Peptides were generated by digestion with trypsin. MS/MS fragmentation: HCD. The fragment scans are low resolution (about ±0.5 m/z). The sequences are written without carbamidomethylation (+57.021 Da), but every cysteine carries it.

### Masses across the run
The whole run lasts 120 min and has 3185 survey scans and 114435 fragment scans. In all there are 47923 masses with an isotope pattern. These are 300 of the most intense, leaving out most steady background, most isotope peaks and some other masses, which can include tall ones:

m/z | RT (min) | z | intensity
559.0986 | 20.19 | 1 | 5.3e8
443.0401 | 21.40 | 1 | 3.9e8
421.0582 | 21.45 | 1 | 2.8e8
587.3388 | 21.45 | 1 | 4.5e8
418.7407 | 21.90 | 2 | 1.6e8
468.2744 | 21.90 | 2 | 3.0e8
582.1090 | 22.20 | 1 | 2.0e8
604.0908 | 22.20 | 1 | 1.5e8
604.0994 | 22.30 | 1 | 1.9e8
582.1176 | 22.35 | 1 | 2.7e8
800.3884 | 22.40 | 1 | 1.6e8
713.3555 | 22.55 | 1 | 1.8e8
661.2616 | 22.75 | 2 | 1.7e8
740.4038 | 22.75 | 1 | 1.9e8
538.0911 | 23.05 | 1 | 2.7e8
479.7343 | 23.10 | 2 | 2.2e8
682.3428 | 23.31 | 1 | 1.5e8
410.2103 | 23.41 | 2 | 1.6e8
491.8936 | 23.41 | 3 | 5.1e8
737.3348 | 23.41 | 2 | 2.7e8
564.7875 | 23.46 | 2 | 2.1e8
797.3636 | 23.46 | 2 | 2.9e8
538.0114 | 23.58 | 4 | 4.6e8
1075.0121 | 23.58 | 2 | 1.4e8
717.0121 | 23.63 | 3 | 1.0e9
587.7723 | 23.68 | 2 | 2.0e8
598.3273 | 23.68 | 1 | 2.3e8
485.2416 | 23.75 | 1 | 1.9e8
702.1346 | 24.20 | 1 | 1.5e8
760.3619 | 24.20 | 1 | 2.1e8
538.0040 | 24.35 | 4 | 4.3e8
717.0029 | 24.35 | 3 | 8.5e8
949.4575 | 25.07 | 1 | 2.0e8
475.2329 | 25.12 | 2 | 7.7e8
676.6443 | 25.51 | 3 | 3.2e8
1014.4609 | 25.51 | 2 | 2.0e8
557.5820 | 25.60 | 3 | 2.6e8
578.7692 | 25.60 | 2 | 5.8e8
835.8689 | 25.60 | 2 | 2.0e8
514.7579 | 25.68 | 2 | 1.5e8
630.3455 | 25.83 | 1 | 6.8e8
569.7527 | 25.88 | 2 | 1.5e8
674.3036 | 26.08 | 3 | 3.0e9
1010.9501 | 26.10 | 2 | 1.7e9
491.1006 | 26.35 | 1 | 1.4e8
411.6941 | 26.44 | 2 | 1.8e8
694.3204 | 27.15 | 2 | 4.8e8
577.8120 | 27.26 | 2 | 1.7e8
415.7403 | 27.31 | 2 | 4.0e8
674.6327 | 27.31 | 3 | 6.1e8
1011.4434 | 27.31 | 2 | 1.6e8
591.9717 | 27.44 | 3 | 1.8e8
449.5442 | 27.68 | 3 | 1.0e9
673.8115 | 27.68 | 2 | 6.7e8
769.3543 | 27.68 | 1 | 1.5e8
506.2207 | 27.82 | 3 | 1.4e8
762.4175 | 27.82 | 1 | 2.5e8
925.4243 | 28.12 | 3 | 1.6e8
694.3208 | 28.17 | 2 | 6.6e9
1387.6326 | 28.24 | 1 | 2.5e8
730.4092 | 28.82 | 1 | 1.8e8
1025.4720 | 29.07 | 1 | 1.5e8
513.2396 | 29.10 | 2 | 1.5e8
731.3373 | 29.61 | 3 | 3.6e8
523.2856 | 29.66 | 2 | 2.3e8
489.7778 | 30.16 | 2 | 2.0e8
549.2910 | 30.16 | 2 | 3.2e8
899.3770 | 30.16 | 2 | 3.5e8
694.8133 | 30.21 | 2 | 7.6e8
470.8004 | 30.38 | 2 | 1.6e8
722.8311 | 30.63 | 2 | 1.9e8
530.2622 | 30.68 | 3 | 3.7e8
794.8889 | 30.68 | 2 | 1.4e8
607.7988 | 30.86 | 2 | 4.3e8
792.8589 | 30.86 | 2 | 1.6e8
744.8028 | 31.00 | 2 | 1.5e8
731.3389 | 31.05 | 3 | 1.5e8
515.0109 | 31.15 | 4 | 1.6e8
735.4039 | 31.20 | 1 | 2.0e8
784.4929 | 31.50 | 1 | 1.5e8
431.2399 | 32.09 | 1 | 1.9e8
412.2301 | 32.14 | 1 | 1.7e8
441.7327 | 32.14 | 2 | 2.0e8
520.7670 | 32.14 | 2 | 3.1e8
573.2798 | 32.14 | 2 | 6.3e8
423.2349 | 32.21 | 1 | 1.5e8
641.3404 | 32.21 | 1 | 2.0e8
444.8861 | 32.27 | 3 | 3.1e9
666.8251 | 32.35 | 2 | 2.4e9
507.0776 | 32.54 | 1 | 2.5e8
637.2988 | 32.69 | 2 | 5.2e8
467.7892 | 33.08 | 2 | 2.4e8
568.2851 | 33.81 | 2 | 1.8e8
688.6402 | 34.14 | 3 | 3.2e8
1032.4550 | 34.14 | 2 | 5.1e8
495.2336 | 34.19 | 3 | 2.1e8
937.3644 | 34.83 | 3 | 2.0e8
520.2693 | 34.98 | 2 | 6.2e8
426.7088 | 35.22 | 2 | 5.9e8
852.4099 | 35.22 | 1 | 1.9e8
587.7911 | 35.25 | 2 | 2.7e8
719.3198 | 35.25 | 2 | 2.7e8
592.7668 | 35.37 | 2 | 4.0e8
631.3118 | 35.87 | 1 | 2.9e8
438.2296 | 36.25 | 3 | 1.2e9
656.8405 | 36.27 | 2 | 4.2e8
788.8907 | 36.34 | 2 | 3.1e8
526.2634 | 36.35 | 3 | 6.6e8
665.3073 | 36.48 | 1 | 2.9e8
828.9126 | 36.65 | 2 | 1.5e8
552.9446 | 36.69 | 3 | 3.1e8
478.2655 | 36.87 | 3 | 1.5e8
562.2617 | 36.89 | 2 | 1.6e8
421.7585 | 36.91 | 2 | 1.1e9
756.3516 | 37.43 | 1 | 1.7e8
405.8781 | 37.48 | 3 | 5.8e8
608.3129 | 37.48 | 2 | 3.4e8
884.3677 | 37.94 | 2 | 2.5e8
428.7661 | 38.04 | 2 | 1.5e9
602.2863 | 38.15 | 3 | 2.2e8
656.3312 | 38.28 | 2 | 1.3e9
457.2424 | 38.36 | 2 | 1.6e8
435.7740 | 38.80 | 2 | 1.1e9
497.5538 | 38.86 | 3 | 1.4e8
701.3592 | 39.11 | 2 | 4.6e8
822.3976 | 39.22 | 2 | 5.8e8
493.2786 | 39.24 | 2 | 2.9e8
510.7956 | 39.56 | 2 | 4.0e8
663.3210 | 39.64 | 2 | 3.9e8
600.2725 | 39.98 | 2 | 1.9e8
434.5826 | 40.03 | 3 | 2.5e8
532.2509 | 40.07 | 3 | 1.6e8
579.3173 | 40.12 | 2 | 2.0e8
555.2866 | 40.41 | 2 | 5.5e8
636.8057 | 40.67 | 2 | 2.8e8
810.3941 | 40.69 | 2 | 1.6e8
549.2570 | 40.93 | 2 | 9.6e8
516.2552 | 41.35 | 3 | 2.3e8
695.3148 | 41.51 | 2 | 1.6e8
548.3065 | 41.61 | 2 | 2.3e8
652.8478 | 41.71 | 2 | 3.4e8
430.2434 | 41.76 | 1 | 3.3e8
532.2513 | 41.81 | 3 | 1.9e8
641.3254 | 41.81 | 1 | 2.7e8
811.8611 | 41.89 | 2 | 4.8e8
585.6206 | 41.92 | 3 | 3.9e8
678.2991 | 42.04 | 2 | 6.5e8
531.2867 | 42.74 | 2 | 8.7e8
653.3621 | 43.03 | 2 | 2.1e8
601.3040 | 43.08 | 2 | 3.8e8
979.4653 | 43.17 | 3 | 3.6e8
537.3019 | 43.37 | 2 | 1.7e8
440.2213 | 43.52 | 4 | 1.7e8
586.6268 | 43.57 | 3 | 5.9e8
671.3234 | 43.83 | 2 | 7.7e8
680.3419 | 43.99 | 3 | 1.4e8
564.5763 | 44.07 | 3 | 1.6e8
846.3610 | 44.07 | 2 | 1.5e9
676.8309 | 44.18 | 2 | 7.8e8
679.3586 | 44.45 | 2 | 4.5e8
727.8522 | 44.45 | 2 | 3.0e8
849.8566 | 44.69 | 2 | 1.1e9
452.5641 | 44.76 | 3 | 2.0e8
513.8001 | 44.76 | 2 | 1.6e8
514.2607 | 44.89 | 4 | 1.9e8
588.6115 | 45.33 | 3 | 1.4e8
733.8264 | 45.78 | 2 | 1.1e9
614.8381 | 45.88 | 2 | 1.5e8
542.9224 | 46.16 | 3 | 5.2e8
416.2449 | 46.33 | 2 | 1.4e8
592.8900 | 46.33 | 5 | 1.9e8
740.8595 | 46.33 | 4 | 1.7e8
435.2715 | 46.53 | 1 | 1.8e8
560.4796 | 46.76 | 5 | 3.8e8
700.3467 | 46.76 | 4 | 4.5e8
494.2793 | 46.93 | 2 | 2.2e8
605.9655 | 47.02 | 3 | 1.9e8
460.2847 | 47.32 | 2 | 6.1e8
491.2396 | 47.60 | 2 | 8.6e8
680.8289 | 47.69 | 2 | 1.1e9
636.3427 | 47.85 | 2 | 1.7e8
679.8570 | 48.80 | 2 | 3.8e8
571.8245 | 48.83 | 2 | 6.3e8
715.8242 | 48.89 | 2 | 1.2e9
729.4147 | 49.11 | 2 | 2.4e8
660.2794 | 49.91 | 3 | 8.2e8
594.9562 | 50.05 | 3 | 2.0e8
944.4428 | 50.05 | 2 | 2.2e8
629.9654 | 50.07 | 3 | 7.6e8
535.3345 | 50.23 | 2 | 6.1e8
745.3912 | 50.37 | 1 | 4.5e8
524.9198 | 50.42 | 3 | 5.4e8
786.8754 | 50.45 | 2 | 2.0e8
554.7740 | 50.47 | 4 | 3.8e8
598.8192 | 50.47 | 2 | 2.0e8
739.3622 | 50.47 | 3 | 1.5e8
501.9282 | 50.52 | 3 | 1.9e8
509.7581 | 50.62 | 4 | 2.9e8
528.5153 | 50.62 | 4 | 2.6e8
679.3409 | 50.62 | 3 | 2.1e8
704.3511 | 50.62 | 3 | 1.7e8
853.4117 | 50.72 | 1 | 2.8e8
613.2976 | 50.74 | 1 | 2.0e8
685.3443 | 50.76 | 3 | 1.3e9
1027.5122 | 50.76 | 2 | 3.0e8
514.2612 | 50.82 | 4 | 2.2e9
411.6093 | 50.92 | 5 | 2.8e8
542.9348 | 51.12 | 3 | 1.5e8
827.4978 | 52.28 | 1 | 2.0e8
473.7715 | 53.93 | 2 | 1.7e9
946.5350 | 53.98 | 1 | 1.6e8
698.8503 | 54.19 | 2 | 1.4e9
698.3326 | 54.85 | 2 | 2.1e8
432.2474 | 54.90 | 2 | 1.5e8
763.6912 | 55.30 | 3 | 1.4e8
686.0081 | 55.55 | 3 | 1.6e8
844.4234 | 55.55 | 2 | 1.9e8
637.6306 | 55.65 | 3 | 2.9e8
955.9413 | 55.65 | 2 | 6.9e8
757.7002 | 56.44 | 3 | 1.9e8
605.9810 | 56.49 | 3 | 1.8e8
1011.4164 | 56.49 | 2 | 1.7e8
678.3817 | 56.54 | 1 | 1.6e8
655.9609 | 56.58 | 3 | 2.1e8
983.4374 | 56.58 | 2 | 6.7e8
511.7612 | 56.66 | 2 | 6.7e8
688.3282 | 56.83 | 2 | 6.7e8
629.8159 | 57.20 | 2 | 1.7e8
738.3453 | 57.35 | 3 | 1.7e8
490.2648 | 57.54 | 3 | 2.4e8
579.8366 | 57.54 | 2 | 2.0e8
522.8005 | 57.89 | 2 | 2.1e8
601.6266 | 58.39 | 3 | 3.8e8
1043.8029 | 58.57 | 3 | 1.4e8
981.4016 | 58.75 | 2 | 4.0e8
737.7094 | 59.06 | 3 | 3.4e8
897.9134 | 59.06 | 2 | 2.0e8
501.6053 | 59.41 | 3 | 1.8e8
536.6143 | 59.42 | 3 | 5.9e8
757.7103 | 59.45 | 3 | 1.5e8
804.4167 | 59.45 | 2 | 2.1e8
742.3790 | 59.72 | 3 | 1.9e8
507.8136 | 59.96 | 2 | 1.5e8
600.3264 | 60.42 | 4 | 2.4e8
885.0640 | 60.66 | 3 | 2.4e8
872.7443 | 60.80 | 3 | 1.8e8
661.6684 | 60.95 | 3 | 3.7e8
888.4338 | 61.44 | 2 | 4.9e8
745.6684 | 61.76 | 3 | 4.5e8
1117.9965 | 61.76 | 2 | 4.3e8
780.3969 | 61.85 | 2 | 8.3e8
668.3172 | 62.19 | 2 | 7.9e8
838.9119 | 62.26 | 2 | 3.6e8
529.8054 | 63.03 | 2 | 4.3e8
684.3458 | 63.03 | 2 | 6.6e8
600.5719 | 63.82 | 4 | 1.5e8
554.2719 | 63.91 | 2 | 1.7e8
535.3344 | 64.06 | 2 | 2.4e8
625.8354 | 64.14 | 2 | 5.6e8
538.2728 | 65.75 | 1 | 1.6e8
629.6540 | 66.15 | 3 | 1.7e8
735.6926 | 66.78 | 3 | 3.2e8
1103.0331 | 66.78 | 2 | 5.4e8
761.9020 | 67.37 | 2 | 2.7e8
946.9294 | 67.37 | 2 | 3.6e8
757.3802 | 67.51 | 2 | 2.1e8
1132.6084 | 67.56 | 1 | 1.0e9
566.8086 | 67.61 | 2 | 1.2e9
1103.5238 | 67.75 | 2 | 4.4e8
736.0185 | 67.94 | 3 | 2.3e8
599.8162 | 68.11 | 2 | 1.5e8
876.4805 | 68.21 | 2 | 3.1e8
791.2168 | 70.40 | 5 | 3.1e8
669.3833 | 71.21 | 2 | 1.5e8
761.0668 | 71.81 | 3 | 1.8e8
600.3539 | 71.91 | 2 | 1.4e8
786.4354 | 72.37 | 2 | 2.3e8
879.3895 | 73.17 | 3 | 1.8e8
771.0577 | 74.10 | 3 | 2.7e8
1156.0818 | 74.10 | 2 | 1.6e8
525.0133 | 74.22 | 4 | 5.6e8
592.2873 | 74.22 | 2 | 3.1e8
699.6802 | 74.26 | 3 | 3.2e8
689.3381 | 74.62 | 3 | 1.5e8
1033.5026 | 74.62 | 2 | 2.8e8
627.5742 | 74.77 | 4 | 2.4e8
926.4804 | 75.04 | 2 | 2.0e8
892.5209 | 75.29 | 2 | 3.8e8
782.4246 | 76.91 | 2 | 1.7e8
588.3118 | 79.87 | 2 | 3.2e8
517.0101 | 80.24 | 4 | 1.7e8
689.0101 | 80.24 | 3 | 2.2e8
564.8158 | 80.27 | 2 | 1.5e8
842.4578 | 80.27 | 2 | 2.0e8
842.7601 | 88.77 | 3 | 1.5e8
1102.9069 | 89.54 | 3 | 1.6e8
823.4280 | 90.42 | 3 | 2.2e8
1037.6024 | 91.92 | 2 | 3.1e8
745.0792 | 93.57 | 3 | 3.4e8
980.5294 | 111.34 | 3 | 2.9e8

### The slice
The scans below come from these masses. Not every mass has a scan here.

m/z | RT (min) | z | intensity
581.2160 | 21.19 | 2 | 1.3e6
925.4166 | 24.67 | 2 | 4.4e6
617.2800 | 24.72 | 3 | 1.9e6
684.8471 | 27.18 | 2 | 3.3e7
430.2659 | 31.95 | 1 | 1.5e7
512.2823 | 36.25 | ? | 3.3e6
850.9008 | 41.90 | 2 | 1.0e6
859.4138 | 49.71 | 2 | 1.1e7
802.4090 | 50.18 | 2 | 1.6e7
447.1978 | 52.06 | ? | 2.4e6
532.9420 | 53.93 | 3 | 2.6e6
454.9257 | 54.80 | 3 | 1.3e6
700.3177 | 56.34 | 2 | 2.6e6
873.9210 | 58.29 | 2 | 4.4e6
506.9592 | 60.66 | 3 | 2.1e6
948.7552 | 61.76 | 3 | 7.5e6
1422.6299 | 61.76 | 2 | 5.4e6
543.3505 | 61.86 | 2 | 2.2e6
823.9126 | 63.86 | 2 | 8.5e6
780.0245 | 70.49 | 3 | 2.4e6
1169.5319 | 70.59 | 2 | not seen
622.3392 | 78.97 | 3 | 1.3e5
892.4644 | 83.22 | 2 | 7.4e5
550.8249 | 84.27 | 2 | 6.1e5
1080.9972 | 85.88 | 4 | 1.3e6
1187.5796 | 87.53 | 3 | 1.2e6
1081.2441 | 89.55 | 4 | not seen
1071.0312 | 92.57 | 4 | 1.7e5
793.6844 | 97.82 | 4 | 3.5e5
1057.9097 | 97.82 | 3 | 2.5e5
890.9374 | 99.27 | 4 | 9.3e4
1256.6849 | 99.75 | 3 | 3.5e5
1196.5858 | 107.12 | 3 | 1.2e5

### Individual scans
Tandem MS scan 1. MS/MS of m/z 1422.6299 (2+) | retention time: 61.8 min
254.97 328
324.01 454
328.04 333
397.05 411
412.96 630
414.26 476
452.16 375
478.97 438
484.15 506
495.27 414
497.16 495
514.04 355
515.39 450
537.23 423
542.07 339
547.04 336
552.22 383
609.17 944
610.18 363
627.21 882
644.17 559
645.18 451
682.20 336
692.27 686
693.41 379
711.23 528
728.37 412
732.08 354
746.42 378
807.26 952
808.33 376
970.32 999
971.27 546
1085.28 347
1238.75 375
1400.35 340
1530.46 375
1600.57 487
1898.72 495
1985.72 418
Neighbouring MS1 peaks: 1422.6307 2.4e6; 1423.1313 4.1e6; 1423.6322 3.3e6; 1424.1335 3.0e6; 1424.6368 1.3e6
Labelled peaks: 397.05 (y3), 484.15 (y4), 644.17 (y5), 807.26 (y6), 970.32 (y7), 1085.28 (y8), 1400.35 (y11), 1600.57 (y13), 1898.72 (y16), 1985.72 (y17), 746.42 (b8), 627.21 (b7-18), 728.37 (b8-18), 808.33 (y6 isotope), 971.27 (y7 isotope)
Assignment: SGNTATLTISGLQAEDEADYYCSSYK (90%)

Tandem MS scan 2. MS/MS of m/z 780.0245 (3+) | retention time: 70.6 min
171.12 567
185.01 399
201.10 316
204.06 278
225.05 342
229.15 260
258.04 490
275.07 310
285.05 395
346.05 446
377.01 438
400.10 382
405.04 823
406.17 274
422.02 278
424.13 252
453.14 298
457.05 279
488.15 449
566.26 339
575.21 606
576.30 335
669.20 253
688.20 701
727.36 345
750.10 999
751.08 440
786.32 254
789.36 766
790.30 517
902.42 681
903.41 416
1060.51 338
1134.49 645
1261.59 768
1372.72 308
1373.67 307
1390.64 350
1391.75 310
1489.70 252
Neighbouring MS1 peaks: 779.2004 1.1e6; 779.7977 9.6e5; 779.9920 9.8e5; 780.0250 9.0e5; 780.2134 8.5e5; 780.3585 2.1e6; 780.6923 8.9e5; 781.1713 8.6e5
Labelled peaks: nothing assigned
Assignment: none found

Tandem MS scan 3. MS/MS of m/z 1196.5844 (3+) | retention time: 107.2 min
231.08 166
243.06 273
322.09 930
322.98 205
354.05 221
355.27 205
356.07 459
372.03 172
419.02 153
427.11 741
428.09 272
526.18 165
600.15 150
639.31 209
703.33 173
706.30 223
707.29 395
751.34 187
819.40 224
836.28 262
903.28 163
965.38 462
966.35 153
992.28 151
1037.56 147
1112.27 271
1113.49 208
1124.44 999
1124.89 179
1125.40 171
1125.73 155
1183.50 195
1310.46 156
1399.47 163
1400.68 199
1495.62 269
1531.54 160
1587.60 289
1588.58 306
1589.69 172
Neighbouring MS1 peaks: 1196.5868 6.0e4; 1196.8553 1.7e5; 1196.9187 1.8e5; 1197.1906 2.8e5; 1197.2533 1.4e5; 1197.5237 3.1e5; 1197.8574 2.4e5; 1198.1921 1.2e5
Labelled peaks: 706.30 (y5), 819.40 (y6), 1037.56 (y8), 1124.44 (y9), 1531.54 (y27^2+), 243.06 (b2), 356.07 (b3), 427.11 (b4), 526.18 (b5), 639.31 (b6), 1495.62 (b14), 1183.50 (b22^2+), 428.09 (b4 isotope)
Assignment: (+27.99)-DVLAVIEKPTGSEQPAGCLENQVSAFLEEICR (40%)

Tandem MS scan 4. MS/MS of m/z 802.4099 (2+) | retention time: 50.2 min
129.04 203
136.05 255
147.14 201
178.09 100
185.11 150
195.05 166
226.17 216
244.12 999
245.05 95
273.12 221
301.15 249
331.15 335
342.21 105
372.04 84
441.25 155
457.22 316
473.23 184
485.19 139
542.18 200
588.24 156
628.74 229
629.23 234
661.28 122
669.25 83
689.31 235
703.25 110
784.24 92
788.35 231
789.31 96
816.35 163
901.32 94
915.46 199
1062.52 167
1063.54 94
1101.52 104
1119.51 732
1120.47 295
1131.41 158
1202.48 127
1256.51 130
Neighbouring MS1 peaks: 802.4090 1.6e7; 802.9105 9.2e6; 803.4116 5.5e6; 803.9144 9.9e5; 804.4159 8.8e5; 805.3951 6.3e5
Labelled peaks: 147.14 (y1), 244.12 (y2), 331.15 (y3), 473.23 (y5), 588.24 (y6), 703.25 (y7), 816.35 (y8), 915.46 (y9), 1062.52 (y10), 1119.51 (y11), 1256.51 (y12), 629.23 (y12^2+), 185.11 (b2), 485.19 (b4), 542.18 (b5), 689.31 (b6), 788.35 (b7), 901.32 (b8), 1131.41 (b10), 1202.48 (b11), 129.04 (y1-18), 226.17 (y2-18), 1101.52 (y11-18), 457.22 (a4), 661.28 (a6), 136.05 (imm Y), 789.31 (b7 isotope), 1063.54 (y10 isotope), 1120.47 (y11 isotope)
Assignment: IAYHGFVLDDAASPK (99%)

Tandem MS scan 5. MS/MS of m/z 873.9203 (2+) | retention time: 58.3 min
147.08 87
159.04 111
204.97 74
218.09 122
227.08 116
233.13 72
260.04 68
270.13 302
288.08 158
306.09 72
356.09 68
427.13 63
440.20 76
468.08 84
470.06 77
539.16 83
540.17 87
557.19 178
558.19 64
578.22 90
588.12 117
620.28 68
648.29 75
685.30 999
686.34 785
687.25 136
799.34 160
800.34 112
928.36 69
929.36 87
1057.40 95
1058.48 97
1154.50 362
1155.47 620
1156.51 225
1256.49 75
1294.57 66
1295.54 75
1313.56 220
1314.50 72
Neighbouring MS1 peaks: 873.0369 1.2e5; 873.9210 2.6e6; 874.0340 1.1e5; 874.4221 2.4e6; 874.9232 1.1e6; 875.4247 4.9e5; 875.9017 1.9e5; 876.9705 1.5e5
Labelled peaks: 147.08 (y1), 218.09 (y2), 588.12 (y5), 685.30 (y6), 799.34 (y7), 928.36 (y8), 1057.40 (y9), 1154.50 (y10), 578.22 (y10^2+), 288.08 (b3), 1256.49 (b12), 1294.57 (y12-18), 1295.54 (y12-17), 270.13 (b3-18), 260.04 (a3), 159.04 (imm W)
Assignment: SSIFGTPEENPPSWAK (99%)

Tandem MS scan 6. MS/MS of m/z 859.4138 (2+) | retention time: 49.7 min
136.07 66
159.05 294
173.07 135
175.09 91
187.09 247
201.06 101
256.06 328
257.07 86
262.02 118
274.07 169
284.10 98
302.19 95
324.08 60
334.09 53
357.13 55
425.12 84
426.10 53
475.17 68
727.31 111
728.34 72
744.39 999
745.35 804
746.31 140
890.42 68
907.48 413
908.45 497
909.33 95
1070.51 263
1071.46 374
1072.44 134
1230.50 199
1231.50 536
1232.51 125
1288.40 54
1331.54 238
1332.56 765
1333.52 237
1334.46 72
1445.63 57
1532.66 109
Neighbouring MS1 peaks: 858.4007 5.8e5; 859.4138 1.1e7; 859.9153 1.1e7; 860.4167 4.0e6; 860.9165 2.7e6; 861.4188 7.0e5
Labelled peaks: 175.09 (y1), 475.17 (y4), 744.39 (y7), 907.48 (y8), 1070.51 (y9), 1230.50 (y10), 1331.54 (y11), 187.09 (b2), 274.07 (b3), 1071.46 (b9), 727.31 (y7-17), 890.42 (y8-17), 256.06 (b3-18), 159.05 (a2), 136.07 (imm Y), 1072.44 (b9 isotope)
Assignment: SVSITCYYPATSVNR (99%)

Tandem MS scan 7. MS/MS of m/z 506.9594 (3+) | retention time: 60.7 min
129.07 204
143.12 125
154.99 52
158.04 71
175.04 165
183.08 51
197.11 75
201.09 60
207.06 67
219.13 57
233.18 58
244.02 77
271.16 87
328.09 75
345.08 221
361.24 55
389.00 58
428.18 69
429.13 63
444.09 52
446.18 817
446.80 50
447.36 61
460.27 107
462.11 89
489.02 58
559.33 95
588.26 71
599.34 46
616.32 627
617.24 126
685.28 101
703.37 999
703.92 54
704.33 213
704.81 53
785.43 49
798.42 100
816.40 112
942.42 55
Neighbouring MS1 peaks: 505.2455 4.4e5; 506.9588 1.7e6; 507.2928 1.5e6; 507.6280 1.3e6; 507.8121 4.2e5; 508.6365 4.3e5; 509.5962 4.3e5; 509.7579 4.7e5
Labelled peaks: 175.04 (y1), 345.08 (y3), 446.18 (y4), 559.33 (y5), 616.32 (y6), 460.27 (b4), 588.26 (b6), 158.04 (y1-17), 271.16 (y2-17), 328.09 (y3-17), 428.18 (y4-18), 599.34 (y6-17), 685.28 (b7-18), 942.42 (b10-18), 361.24 (a3), 703.37 (y7 or b7), 798.42 (b8-18 or y8-18), 816.40 (y8 or b8), 617.24 (y6 isotope)
Assignment: KIFAGADLSGITGIR (99%)

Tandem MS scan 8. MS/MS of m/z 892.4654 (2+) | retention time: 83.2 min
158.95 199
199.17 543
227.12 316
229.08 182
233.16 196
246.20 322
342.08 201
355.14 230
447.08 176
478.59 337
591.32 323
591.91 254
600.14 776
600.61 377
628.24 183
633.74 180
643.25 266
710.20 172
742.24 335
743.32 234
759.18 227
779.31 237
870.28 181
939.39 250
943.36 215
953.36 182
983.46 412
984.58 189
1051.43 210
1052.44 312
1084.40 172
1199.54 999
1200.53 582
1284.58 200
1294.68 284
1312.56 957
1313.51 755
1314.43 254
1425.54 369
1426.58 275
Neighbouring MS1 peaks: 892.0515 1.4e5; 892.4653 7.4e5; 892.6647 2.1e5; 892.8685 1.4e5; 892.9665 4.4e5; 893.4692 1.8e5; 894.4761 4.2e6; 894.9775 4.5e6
Labelled peaks: 246.20 (y2), 1294.68 (y11), 742.24 (b6), 870.28 (b7), 983.46 (b8), 1084.40 (b9), 1199.54 (b10), 1312.56 (b11), 1425.54 (b12), 229.08 (y2-17), 233.16 (a2), 1284.58 (a11), 984.58 (b8 isotope), 1200.53 (b10 isotope), 1313.51 (b11 isotope), 1426.58 (b12 isotope)
Assignment: LFNDHDQLTDLILLN (99%)

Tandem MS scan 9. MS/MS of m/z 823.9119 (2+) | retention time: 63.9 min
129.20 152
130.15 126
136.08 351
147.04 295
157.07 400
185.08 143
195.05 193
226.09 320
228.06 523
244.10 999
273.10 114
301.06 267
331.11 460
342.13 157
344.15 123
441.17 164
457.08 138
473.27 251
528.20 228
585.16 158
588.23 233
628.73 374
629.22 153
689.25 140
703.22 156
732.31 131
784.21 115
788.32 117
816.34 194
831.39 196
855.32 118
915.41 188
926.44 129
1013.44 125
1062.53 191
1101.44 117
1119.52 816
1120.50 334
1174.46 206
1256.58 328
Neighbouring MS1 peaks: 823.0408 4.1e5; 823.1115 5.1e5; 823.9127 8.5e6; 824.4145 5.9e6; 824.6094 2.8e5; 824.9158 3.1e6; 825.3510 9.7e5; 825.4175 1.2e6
Against scan 4, the neutral mass is about 43.00 Da heavier. Shared peaks include that scan's y6, y7, y8, y9, y10, y11, y12 and y12^2+. Shifted by that mass: scan 4's b2 to 228.06, b4 to 528.20, b5 to 585.16, b6 to 732.31, b7 to 831.39.
Labelled peaks: 147.04 (y1), 244.10 (y2), 331.11 (y3), 473.27 (y5), 588.23 (y6), 703.22 (y7), 816.34 (y8), 915.41 (y9), 1062.53 (y10), 1119.52 (y11), 1256.58 (y12), 628.73 (y12^2+), 157.07 (b1), 228.06 (b2), 528.20 (b4), 585.16 (b5), 732.31 (b6), 831.39 (b7), 1174.46 (b10), 226.09 (y2-18), 1101.44 (y11-18), 926.44 (b8-18), 136.08 (imm Y), 1120.50 (y11 isotope)
Assignment: (+43.01)-IAYHGFVLDDAASPK (90%)

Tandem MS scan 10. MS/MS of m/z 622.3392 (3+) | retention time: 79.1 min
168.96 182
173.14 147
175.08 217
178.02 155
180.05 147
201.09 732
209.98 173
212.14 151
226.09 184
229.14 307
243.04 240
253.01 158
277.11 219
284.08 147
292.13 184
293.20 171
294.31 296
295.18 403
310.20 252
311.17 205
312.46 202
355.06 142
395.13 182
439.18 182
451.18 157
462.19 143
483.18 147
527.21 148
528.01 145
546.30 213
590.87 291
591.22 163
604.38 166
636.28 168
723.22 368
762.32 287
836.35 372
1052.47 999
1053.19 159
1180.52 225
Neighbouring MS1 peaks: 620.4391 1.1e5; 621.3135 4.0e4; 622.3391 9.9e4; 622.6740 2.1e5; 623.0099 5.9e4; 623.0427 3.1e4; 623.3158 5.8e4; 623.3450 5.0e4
Labelled peaks: 175.08 (y1), 451.18 (y3), 226.09 (y3^2+), 636.28 (y5), 723.22 (y6), 836.35 (y7), 483.18 (y8^2+), 1052.47 (y9), 527.21 (y9^2+), 1180.52 (y10), 590.87 (y10^2+), 762.32 (y13^2+), 546.30 (y14^3+), 229.14 (b2), 201.09 (a2)
Assignment: DLIETLKSELSGKFER (99%)

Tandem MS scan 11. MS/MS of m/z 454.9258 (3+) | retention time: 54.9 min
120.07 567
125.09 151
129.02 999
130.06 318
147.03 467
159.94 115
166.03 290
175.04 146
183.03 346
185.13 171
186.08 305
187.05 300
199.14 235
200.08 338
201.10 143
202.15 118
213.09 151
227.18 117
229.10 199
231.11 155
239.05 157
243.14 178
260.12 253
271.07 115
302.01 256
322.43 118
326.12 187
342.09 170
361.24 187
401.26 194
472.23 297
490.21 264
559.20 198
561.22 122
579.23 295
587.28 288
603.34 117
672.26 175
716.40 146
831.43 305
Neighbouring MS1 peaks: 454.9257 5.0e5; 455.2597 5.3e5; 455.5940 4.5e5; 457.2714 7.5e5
Labelled peaks: 147.03 (y1), 260.12 (y2), 361.24 (y3), 490.21 (y4), 603.34 (y5), 716.40 (y6), 831.43 (y7), 200.08 (b2), 129.02 (y1-18), 243.14 (y2-17), 472.23 (y4-18), 183.03 (b2-17), 120.07 (imm F)
Assignment: AQFGKDLIETLK (99%)

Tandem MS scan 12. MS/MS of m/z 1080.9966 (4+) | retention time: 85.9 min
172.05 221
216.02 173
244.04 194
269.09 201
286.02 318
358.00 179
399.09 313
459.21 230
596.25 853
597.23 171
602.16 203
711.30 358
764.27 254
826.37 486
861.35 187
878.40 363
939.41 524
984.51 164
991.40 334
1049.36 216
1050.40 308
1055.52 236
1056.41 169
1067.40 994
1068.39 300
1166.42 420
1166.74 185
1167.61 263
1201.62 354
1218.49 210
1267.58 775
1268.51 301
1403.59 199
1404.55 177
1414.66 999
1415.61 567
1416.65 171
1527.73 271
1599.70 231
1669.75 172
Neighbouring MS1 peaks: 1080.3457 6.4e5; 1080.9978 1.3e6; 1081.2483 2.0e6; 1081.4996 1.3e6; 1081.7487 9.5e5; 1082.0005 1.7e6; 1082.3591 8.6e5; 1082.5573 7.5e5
Labelled peaks: 459.21 (y4), 596.25 (y5), 711.30 (y6), 826.37 (y7), 939.41 (y8), 1067.40 (y9), 1166.42 (y10), 1267.58 (y11), 1414.66 (y12), 1527.73 (y13), 764.27 (y13^2+), 1669.75 (y15), 878.40 (y24^3+), 172.05 (b2), 286.02 (b3), 399.09 (b4), 1055.52 (b9), 1218.49 (b10), 1049.36 (y9-18), 1050.40 (y9-17), 269.09 (b3-17), 597.23 (y5 isotope), 1056.41 (b9 isotope), 1068.39 (y9 isotope), 1268.51 (y11 isotope), 1415.61 (y12 isotope)
Assignment: NGNLQYDLHYWLGNECSQDESGAAAIFTVQLDDHLNGR (90%)

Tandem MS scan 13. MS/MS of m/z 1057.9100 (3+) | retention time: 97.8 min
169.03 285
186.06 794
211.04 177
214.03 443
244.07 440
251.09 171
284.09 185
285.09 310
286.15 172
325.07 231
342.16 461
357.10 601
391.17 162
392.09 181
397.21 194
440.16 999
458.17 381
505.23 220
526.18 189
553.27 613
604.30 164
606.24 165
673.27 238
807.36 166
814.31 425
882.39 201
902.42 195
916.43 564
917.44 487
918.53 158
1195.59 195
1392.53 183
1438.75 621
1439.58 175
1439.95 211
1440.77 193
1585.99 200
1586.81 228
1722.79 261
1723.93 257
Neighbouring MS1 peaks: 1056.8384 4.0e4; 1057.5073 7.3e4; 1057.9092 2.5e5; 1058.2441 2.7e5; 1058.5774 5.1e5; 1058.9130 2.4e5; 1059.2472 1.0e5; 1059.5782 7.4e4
Labelled peaks: 244.07 (y2), 391.17 (y3), 916.43 (y8), 1438.75 (y13), 1585.99 (y14), 1722.79 (y15), 214.03 (b2), 342.16 (b3), 1586.81 (b13), 325.07 (b3-17), 553.27 (b5-17), 814.31 (b7-18), 186.06 (a2), 1195.59 (a10), 1439.58 (y13 isotope), 1723.93 (y15 isotope)
Assignment: NVQLDYVDLYIIHFPLALKPGEELFPK (90%)

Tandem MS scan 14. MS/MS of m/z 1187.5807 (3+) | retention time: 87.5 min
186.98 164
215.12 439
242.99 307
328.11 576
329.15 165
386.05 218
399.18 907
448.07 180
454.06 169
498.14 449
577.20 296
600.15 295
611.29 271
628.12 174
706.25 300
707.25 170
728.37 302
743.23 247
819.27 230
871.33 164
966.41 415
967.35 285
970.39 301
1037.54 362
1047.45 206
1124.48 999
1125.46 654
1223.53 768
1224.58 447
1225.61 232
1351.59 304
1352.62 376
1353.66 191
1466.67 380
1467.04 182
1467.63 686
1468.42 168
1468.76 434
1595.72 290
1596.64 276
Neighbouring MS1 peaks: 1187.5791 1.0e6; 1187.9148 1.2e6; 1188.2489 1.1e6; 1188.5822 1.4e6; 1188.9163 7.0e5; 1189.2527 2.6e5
Labelled peaks: 448.07 (y3), 577.20 (y4), 706.25 (y5), 819.27 (y6), 966.41 (y7), 1037.54 (y8), 1124.48 (y9), 1223.53 (y10), 1351.59 (y11), 1466.67 (y12), 1595.72 (y13), 1047.45 (y18^2+), 215.12 (b2), 328.11 (b3), 399.18 (b4), 498.14 (b5), 611.29 (b6), 1467.63 (b14), 186.98 (a2), 1467.04 (y26-17^2+ or y26-18^2+), 707.25 (y5 isotope), 967.35 (y7 isotope), 1125.46 (y9 isotope), 1224.58 (y10 isotope), 1596.64 (y13 isotope)
Assignment: DVLAVIEKPTGSEQPAGCLEN(+0.98)QVSAFLEEICR (65%); or DVLAVIEKPTGSEQPAGCLENQ(+0.98)VSAFLEEICR (30%)
Localization is not certain.

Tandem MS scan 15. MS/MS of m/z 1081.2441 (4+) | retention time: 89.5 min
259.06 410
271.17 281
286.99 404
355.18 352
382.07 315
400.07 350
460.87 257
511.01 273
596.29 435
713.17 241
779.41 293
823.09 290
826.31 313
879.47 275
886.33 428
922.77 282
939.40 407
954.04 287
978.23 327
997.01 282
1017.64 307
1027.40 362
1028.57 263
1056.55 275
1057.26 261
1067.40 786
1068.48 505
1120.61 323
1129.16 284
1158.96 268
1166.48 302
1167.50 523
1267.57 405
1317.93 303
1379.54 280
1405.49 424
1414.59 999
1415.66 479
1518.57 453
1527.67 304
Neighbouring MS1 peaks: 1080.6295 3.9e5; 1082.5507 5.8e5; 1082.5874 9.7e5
Against scan 12, the neutral mass is about 0.99 Da heavier. Recurring here: scan 12's y5, y7, y8, y9, y10, y11, y12 and y13.
Labelled peaks: 596.29 (y5), 826.31 (y7), 939.40 (y8), 1067.40 (y9), 1166.48 (y10), 1267.57 (y11), 1414.59 (y12), 1527.67 (y13), 1129.16 (y21^2+), 286.99 (b3), 400.07 (b4), 1405.49 (b11), 1518.57 (b12), 382.07 (b4-18), 511.01 (b5-17), 779.41 (b13-18^2+), 1317.93 (b23-18^2+), 259.06 (a3), 1068.48 (y9 isotope), 1415.66 (y12 isotope)
Assignment: N(+0.98)GNLQYDLHYWLGNECSQDESGAAAIFTVQLDDHLNGR (75%); or NGN(+0.98)LQYDLHYWLGNECSQDESGAAAIFTVQLDDHLNGR (10%)
Localization is not certain.

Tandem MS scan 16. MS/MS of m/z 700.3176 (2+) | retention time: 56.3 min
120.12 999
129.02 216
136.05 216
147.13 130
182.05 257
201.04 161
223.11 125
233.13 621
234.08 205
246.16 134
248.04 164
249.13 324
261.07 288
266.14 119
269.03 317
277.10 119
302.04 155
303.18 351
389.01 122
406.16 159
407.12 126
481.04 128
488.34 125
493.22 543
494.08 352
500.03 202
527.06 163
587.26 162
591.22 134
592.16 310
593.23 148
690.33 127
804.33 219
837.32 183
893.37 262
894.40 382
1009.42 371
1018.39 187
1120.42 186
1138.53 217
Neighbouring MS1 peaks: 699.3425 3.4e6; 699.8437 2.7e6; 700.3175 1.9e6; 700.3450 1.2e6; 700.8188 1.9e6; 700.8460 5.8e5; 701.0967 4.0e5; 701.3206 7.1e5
Labelled peaks: 182.05 (y1), 269.03 (y2), 129.02 (b2), 266.14 (b3), 527.06 (b5), 690.33 (b6), 804.33 (b7), 1018.39 (b9), 248.04 (b3-18), 120.12 (imm F), 136.05 (imm Y)
Assignment: AGHNFYNVDLSY (99%)

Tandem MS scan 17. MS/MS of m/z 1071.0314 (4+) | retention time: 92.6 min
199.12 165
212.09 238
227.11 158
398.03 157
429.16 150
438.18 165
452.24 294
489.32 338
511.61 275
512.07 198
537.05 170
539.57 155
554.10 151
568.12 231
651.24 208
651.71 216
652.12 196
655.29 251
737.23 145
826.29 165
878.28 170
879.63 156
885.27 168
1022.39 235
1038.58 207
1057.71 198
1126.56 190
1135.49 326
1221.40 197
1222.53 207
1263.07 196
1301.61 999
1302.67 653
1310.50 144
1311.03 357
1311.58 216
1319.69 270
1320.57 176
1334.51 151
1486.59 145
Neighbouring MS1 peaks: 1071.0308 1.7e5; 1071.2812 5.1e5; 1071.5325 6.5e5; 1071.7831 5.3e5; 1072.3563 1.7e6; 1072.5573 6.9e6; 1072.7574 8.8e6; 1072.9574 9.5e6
Labelled peaks: 452.24 (y4), 1301.61 (y12), 651.24 (y12^2+), 1311.03 (y24^2+), 655.29 (b7-18), 554.10 (b6-18 or y10^2+), 1302.67 (y12 isotope)
Assignment: AQGTLTTPNWPESDYPPGISCSWHIIAPPDQVISLTFGK (60%)

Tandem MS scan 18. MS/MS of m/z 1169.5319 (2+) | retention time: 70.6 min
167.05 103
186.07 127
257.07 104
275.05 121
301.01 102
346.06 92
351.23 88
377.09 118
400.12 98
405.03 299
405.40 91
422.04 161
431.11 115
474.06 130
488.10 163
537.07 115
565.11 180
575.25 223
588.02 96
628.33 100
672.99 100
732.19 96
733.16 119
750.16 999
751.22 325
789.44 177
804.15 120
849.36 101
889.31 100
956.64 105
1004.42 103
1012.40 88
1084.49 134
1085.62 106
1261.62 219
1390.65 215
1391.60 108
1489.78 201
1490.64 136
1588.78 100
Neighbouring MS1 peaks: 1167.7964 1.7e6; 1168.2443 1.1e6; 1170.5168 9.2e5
Labelled peaks: 351.23 (y3), 488.10 (y4), 575.25 (y5), 789.44 (y7), 588.02 (y11^2+), 1261.62 (y12), 1390.65 (y13), 1489.78 (y14), 1588.78 (y15), 275.05 (b2), 422.04 (b3), 750.16 (b6), 849.36 (b7), 186.07 (y2-18), 257.07 (b2-18), 405.03 (b3-17), 565.11 (b4-17), 732.19 (b6-18), 733.16 (b6-17), 751.22 (b6 isotope), 1391.60 (y13 isotope), 1490.64 (y14 isotope)
Assignment: CNFCN(-17.03)AVVESNGTLTLSHFGK (70%)

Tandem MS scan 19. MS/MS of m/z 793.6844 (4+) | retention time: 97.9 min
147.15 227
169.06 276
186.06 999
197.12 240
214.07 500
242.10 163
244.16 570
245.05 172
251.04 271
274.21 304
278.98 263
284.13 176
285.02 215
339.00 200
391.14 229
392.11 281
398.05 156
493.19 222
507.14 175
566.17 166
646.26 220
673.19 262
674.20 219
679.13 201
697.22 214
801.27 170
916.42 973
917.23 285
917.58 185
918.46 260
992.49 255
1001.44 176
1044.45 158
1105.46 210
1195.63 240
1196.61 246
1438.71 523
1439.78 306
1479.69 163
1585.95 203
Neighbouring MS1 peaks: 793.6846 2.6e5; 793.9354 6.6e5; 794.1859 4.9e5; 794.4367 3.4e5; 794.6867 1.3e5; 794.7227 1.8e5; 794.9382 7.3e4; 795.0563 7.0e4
Same neutral mass as scan 13, in a different charge state and at about the same time. Recurring here: that scan's b2, y2, y3, y8, y13 and y14.
Labelled peaks: 147.15 (y1), 244.16 (y2), 391.14 (y3), 916.42 (y8), 1044.45 (y9), 1438.71 (y13), 1585.95 (y14), 1479.69 (y25^2+), 214.07 (b2), 801.27 (y7-18), 197.12 (b2-17), 1196.61 (b21-18^2+), 186.06 (a2), 1195.63 (a10), 917.23 (y8 isotope), 1439.78 (y13 isotope)
Assignment: NVQLDYVDLYIIHFPLALKPGEELFPK (90%)

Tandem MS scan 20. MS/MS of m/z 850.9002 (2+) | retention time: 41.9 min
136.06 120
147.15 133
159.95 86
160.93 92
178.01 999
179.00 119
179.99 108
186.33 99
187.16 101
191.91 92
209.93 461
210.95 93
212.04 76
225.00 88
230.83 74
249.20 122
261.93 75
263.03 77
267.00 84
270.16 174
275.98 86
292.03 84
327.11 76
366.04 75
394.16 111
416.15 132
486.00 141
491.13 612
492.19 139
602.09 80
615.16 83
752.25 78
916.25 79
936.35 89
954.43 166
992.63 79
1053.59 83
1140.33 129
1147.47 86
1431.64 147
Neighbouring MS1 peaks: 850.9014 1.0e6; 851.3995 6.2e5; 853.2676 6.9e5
Labelled peaks: 147.15 (y1), 394.16 (y3), 491.13 (y4), 1053.59 (y9), 1140.33 (y10), 1431.64 (y12), 270.16 (b3), 136.06 (imm Y), 492.19 (y4 isotope)
Assignment: GVIYQSGETFQPSCK (90%)

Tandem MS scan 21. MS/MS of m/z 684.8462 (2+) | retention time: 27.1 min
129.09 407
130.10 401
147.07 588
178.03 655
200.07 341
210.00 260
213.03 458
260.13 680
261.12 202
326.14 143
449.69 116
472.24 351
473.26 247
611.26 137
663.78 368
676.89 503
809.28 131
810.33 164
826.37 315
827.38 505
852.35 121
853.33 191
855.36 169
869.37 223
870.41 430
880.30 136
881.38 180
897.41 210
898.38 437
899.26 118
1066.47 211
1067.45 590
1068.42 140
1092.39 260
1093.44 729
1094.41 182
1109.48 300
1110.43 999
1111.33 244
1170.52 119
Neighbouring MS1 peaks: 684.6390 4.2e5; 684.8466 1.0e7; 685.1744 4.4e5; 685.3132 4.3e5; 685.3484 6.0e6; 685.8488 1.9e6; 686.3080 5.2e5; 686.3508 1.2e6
Labelled peaks: 147.07 (y1), 260.13 (y2), 472.24 (y4), 200.07 (b1), 611.26 (b5), 826.37 (b7), 897.41 (b8), 1109.48 (b10), 129.09 (y1-18), 870.41 (y8-17), 809.28 (b7-17), 880.30 (b8-17), 1092.39 (b10-17), 869.37 (y8-18 or a8)
Assignment: (+43.01)-RPQGETNAPDLK (70%)

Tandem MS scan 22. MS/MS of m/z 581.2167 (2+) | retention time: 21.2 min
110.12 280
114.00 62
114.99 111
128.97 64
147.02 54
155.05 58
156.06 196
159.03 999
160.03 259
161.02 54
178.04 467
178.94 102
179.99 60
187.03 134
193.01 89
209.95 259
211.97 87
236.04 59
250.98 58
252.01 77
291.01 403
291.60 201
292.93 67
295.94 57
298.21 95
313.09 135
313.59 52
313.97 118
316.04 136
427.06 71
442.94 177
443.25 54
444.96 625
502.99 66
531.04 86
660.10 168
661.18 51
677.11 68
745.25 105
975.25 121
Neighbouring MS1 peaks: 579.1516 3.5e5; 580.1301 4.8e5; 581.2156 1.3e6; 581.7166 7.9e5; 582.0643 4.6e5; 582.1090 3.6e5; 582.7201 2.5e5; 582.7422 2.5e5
Labelled peaks: 156.06 (y1), 316.04 (y2), 444.96 (y3), 291.60 (y4^2+), 745.25 (y5), 975.25 (y7), 187.03 (b2), 427.06 (y3-18), 159.03 (a2), 110.12 (imm H)
Assignment: SVDDYHECH (99%)

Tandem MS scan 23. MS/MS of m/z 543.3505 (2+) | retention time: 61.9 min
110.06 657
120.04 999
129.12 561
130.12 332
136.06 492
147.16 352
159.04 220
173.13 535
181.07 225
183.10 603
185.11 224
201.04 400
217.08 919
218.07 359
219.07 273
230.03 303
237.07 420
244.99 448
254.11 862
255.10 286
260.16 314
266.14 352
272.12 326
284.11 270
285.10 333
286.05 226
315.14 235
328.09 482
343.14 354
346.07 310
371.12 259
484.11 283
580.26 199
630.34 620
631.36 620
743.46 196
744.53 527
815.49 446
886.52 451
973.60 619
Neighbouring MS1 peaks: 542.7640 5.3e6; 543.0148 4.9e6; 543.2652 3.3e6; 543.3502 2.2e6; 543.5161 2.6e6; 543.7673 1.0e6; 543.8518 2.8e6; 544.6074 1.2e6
Labelled peaks: 147.16 (y1), 260.16 (y2), 630.34 (y6), 743.46 (y7), 201.04 (b2), 272.12 (b3), 343.14 (b4), 129.12 (y1-18), 183.10 (b2-18), 254.11 (b3-18), 173.13 (a2), 315.14 (a4)
Assignment: ISAALGTLVLK (99%)

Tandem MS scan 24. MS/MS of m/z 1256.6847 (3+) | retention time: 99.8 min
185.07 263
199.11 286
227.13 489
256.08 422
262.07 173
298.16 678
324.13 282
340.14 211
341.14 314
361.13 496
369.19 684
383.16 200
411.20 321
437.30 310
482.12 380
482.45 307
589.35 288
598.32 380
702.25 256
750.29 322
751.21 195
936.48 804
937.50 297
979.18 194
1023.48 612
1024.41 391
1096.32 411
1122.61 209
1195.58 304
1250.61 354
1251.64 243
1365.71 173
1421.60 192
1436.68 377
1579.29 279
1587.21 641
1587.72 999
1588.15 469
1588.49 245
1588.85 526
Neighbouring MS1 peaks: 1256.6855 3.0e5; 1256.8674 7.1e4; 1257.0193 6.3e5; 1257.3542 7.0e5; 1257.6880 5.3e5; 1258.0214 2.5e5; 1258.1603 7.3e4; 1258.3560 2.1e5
Labelled peaks: 262.07 (y2), 361.13 (y3), 589.35 (y5), 702.25 (y6), 936.48 (y8), 1023.48 (y9), 1122.61 (y10), 1250.61 (y11), 1365.71 (y12), 1436.68 (y13), 1587.72 (y30^2+), 227.13 (b2), 340.14 (b3), 298.16 (b6^2+), 199.11 (a2), 937.50 (y8 isotope), 1024.41 (y9 isotope), 1251.64 (y11 isotope)
Assignment: LLILAAPPVGNIGDCSVVSTIQLADQVSPHLLDVSR (90%)

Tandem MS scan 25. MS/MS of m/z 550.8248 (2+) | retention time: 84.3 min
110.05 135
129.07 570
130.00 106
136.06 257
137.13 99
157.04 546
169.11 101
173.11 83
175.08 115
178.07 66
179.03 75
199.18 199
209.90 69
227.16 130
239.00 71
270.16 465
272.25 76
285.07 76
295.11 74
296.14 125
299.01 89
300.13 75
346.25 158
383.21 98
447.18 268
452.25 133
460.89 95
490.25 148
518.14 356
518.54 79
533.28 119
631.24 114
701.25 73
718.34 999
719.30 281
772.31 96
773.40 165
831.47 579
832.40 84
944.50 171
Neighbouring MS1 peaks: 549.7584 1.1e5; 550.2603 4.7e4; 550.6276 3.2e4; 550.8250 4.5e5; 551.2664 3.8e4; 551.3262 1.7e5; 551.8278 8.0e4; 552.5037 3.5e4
Labelled peaks: 175.08 (y1), 346.25 (y3), 447.18 (y4), 518.14 (y5), 631.24 (y6), 718.34 (y7), 831.47 (y8), 944.50 (y9), 157.04 (b1), 270.16 (b2), 383.21 (b3), 701.25 (y7-17), 452.25 (b4-18), 129.07 (a1), 719.30 (y7 isotope), 832.40 (y8 isotope)
Assignment: (+43.01)-ILISLATGNR (90%)

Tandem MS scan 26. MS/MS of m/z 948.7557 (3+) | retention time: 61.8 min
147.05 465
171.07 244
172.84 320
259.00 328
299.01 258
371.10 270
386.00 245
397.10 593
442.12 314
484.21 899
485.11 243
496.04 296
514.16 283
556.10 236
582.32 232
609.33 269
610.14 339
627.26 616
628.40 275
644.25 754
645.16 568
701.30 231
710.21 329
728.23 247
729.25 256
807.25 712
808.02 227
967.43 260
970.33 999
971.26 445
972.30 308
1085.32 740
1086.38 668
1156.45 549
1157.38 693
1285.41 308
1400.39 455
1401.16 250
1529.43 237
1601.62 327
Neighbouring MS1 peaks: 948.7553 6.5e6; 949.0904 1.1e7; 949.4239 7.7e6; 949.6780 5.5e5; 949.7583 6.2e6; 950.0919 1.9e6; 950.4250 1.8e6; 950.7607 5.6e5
Same neutral mass as scan 1, at another charge and at about the same time. Recurring here: that scan's y3, y4, y5, y6, y7, y8 and y11.
Labelled peaks: 147.05 (y1), 397.10 (y3), 484.21 (y4), 644.25 (y5), 807.25 (y6), 970.33 (y7), 1085.32 (y8), 1156.45 (y9), 1285.41 (y10), 1400.39 (y11), 1529.43 (y12), 1157.38 (y20^2+), 259.00 (b3), 514.16 (b6-18), 627.26 (b7-18), 728.23 (b8-18), 729.25 (b8-17), 485.11 (y4 isotope), 628.40 (b7-18 isotope), 971.26 (y7 isotope)
Assignment: SGNTATLTISGLQAEDEADYYCSSYK (99%)

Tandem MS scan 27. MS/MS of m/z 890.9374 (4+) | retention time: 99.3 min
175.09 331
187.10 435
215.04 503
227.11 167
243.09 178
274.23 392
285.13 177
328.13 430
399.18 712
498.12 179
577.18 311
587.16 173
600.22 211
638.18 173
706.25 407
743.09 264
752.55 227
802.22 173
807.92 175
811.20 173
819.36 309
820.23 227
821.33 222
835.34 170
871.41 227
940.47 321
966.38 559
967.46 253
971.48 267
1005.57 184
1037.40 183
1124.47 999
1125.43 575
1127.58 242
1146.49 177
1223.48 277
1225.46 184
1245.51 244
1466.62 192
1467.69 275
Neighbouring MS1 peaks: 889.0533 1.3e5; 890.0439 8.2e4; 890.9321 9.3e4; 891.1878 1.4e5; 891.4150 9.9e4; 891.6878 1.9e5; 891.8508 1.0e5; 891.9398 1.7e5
Labelled peaks: 175.09 (y1), 577.18 (y4), 706.25 (y5), 819.36 (y6), 966.38 (y7), 1037.40 (y8), 1124.47 (y9), 1223.48 (y10), 1466.62 (y12), 215.04 (b2), 328.13 (b3), 399.18 (b4), 498.12 (b5), 1467.69 (b14), 802.22 (y6-17), 187.10 (a2), 967.46 (y7 isotope), 1125.43 (y9 isotope)
Assignment: DVLAVIEKPTGSEQPAGCLEN(+0.98)QVSAFLEEICR (45%); or DVLAVIEKPTGSEQPAGCLENQ(+0.98)VSAFLEEICR (30%); or DVLAVIEKPTGSEQ(+0.98)PAGCLENQVSAFLEEICR (5%)
Localization is not certain.

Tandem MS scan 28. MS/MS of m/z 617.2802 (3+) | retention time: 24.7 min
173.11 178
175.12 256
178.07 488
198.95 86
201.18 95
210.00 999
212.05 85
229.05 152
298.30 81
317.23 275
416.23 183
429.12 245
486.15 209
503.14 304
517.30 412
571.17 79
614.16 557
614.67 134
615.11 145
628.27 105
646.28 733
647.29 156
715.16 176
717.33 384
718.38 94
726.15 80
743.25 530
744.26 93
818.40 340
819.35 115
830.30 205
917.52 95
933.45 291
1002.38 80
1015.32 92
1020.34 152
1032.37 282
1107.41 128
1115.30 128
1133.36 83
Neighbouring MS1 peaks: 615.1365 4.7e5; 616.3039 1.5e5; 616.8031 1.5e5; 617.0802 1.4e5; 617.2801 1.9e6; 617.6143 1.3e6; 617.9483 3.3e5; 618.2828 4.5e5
Labelled peaks: 175.12 (y1), 317.23 (y3), 416.23 (y4), 517.30 (y5), 646.28 (y6), 717.33 (y7), 818.40 (y8), 933.45 (y9), 1020.34 (y10), 1107.41 (y11), 429.12 (b4), 486.15 (b5), 614.16 (b6), 743.25 (b7), 830.30 (b8), 1032.37 (b10), 1133.36 (b11), 628.27 (y6-18), 1002.38 (y10-18), 726.15 (b7-17), 1015.32 (b10-17), 229.05 (y2-17 or a2), 647.29 (y6 isotope), 718.38 (y7 isotope), 744.26 (b7 isotope), 819.35 (y8 isotope)
Assignment: (+43.01)-GRGDGQESSDTAETVAAR (85%)

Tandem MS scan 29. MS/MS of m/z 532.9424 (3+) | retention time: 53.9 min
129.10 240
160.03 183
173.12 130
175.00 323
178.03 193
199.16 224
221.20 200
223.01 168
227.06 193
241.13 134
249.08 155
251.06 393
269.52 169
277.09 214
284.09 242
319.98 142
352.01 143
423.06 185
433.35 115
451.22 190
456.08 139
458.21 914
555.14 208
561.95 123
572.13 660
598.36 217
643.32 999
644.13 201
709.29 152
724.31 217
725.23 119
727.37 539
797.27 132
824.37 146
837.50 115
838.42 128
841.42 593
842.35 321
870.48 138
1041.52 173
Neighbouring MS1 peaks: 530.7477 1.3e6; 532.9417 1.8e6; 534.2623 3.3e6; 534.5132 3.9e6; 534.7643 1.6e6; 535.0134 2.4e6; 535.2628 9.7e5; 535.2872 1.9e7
Labelled peaks: 175.00 (y1), 458.21 (y4), 572.13 (y5), 643.32 (y6), 870.48 (y8), 251.06 (b2), 451.22 (b4), 598.36 (b5), 727.37 (b6), 841.42 (b7), 555.14 (y5-17), 709.29 (b6-18), 824.37 (b7-17), 644.13 (y6 isotope), 842.35 (b7 isotope)
Assignment: HLTVFENLANPADR (99%)

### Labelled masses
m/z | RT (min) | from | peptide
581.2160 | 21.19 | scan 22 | SVDDYHECH
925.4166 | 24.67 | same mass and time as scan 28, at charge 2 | (+43.01)-GRGDGQESSDTAETVAAR
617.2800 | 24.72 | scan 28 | (+43.01)-GRGDGQESSDTAETVAAR
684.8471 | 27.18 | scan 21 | (+43.01)-RPQGETNAPDLK (uncertain)
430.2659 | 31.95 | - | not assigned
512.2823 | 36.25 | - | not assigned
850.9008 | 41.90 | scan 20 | GVIYQSGETFQPSCK
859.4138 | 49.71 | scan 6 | SVSITCYYPATSVNR
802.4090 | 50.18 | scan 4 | IAYHGFVLDDAASPK
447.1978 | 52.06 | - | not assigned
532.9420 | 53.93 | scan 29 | HLTVFENLANPADR
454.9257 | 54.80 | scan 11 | AQFGKDLIETLK
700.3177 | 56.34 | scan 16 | AGHNFYNVDLSY
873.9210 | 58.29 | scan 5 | SSIFGTPEENPPSWAK
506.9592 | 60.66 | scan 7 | KIFAGADLSGITGIR
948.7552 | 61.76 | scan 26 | SGNTATLTISGLQAEDEADYYCSSYK
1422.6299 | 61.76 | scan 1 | SGNTATLTISGLQAEDEADYYCSSYK
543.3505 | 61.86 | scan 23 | ISAALGTLVLK
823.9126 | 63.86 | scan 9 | (+43.01)-IAYHGFVLDDAASPK
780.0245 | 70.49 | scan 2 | not assigned
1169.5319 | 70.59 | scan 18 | CNFCN(-17.03)AVVESNGTLTLSHFGK (uncertain)
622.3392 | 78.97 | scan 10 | DLIETLKSELSGKFER
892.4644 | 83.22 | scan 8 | LFNDHDQLTDLILLN
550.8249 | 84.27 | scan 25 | (+43.01)-ILISLATGNR
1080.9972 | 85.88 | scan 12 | NGNLQYDLHYWLGNECSQDESGAAAIFTVQLDDHLNGR
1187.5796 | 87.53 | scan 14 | DVLAVIEKPTGSEQPAGCLEN(+0.98)QVSAFLEEICR (site uncertain)
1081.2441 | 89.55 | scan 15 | N(+0.98)GNLQYDLHYWLGNECSQDESGAAAIFTVQLDDHLNGR (site uncertain)
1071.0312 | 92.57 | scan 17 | AQGTLTTPNWPESDYPPGISCSWHIIAPPDQVISLTFGK (uncertain)
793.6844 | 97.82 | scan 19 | NVQLDYVDLYIIHFPLALKPGEELFPK
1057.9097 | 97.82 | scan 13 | NVQLDYVDLYIIHFPLALKPGEELFPK
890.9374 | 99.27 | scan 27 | DVLAVIEKPTGSEQPAGCLEN(+0.98)QVSAFLEEICR (site uncertain)
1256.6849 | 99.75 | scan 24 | LLILAAPPVGNIGDCSVVSTIQLADQVSPHLLDVSR
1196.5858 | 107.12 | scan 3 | (+27.99)-DVLAVIEKPTGSEQPAGCLENQVSAFLEEICR (only a guess)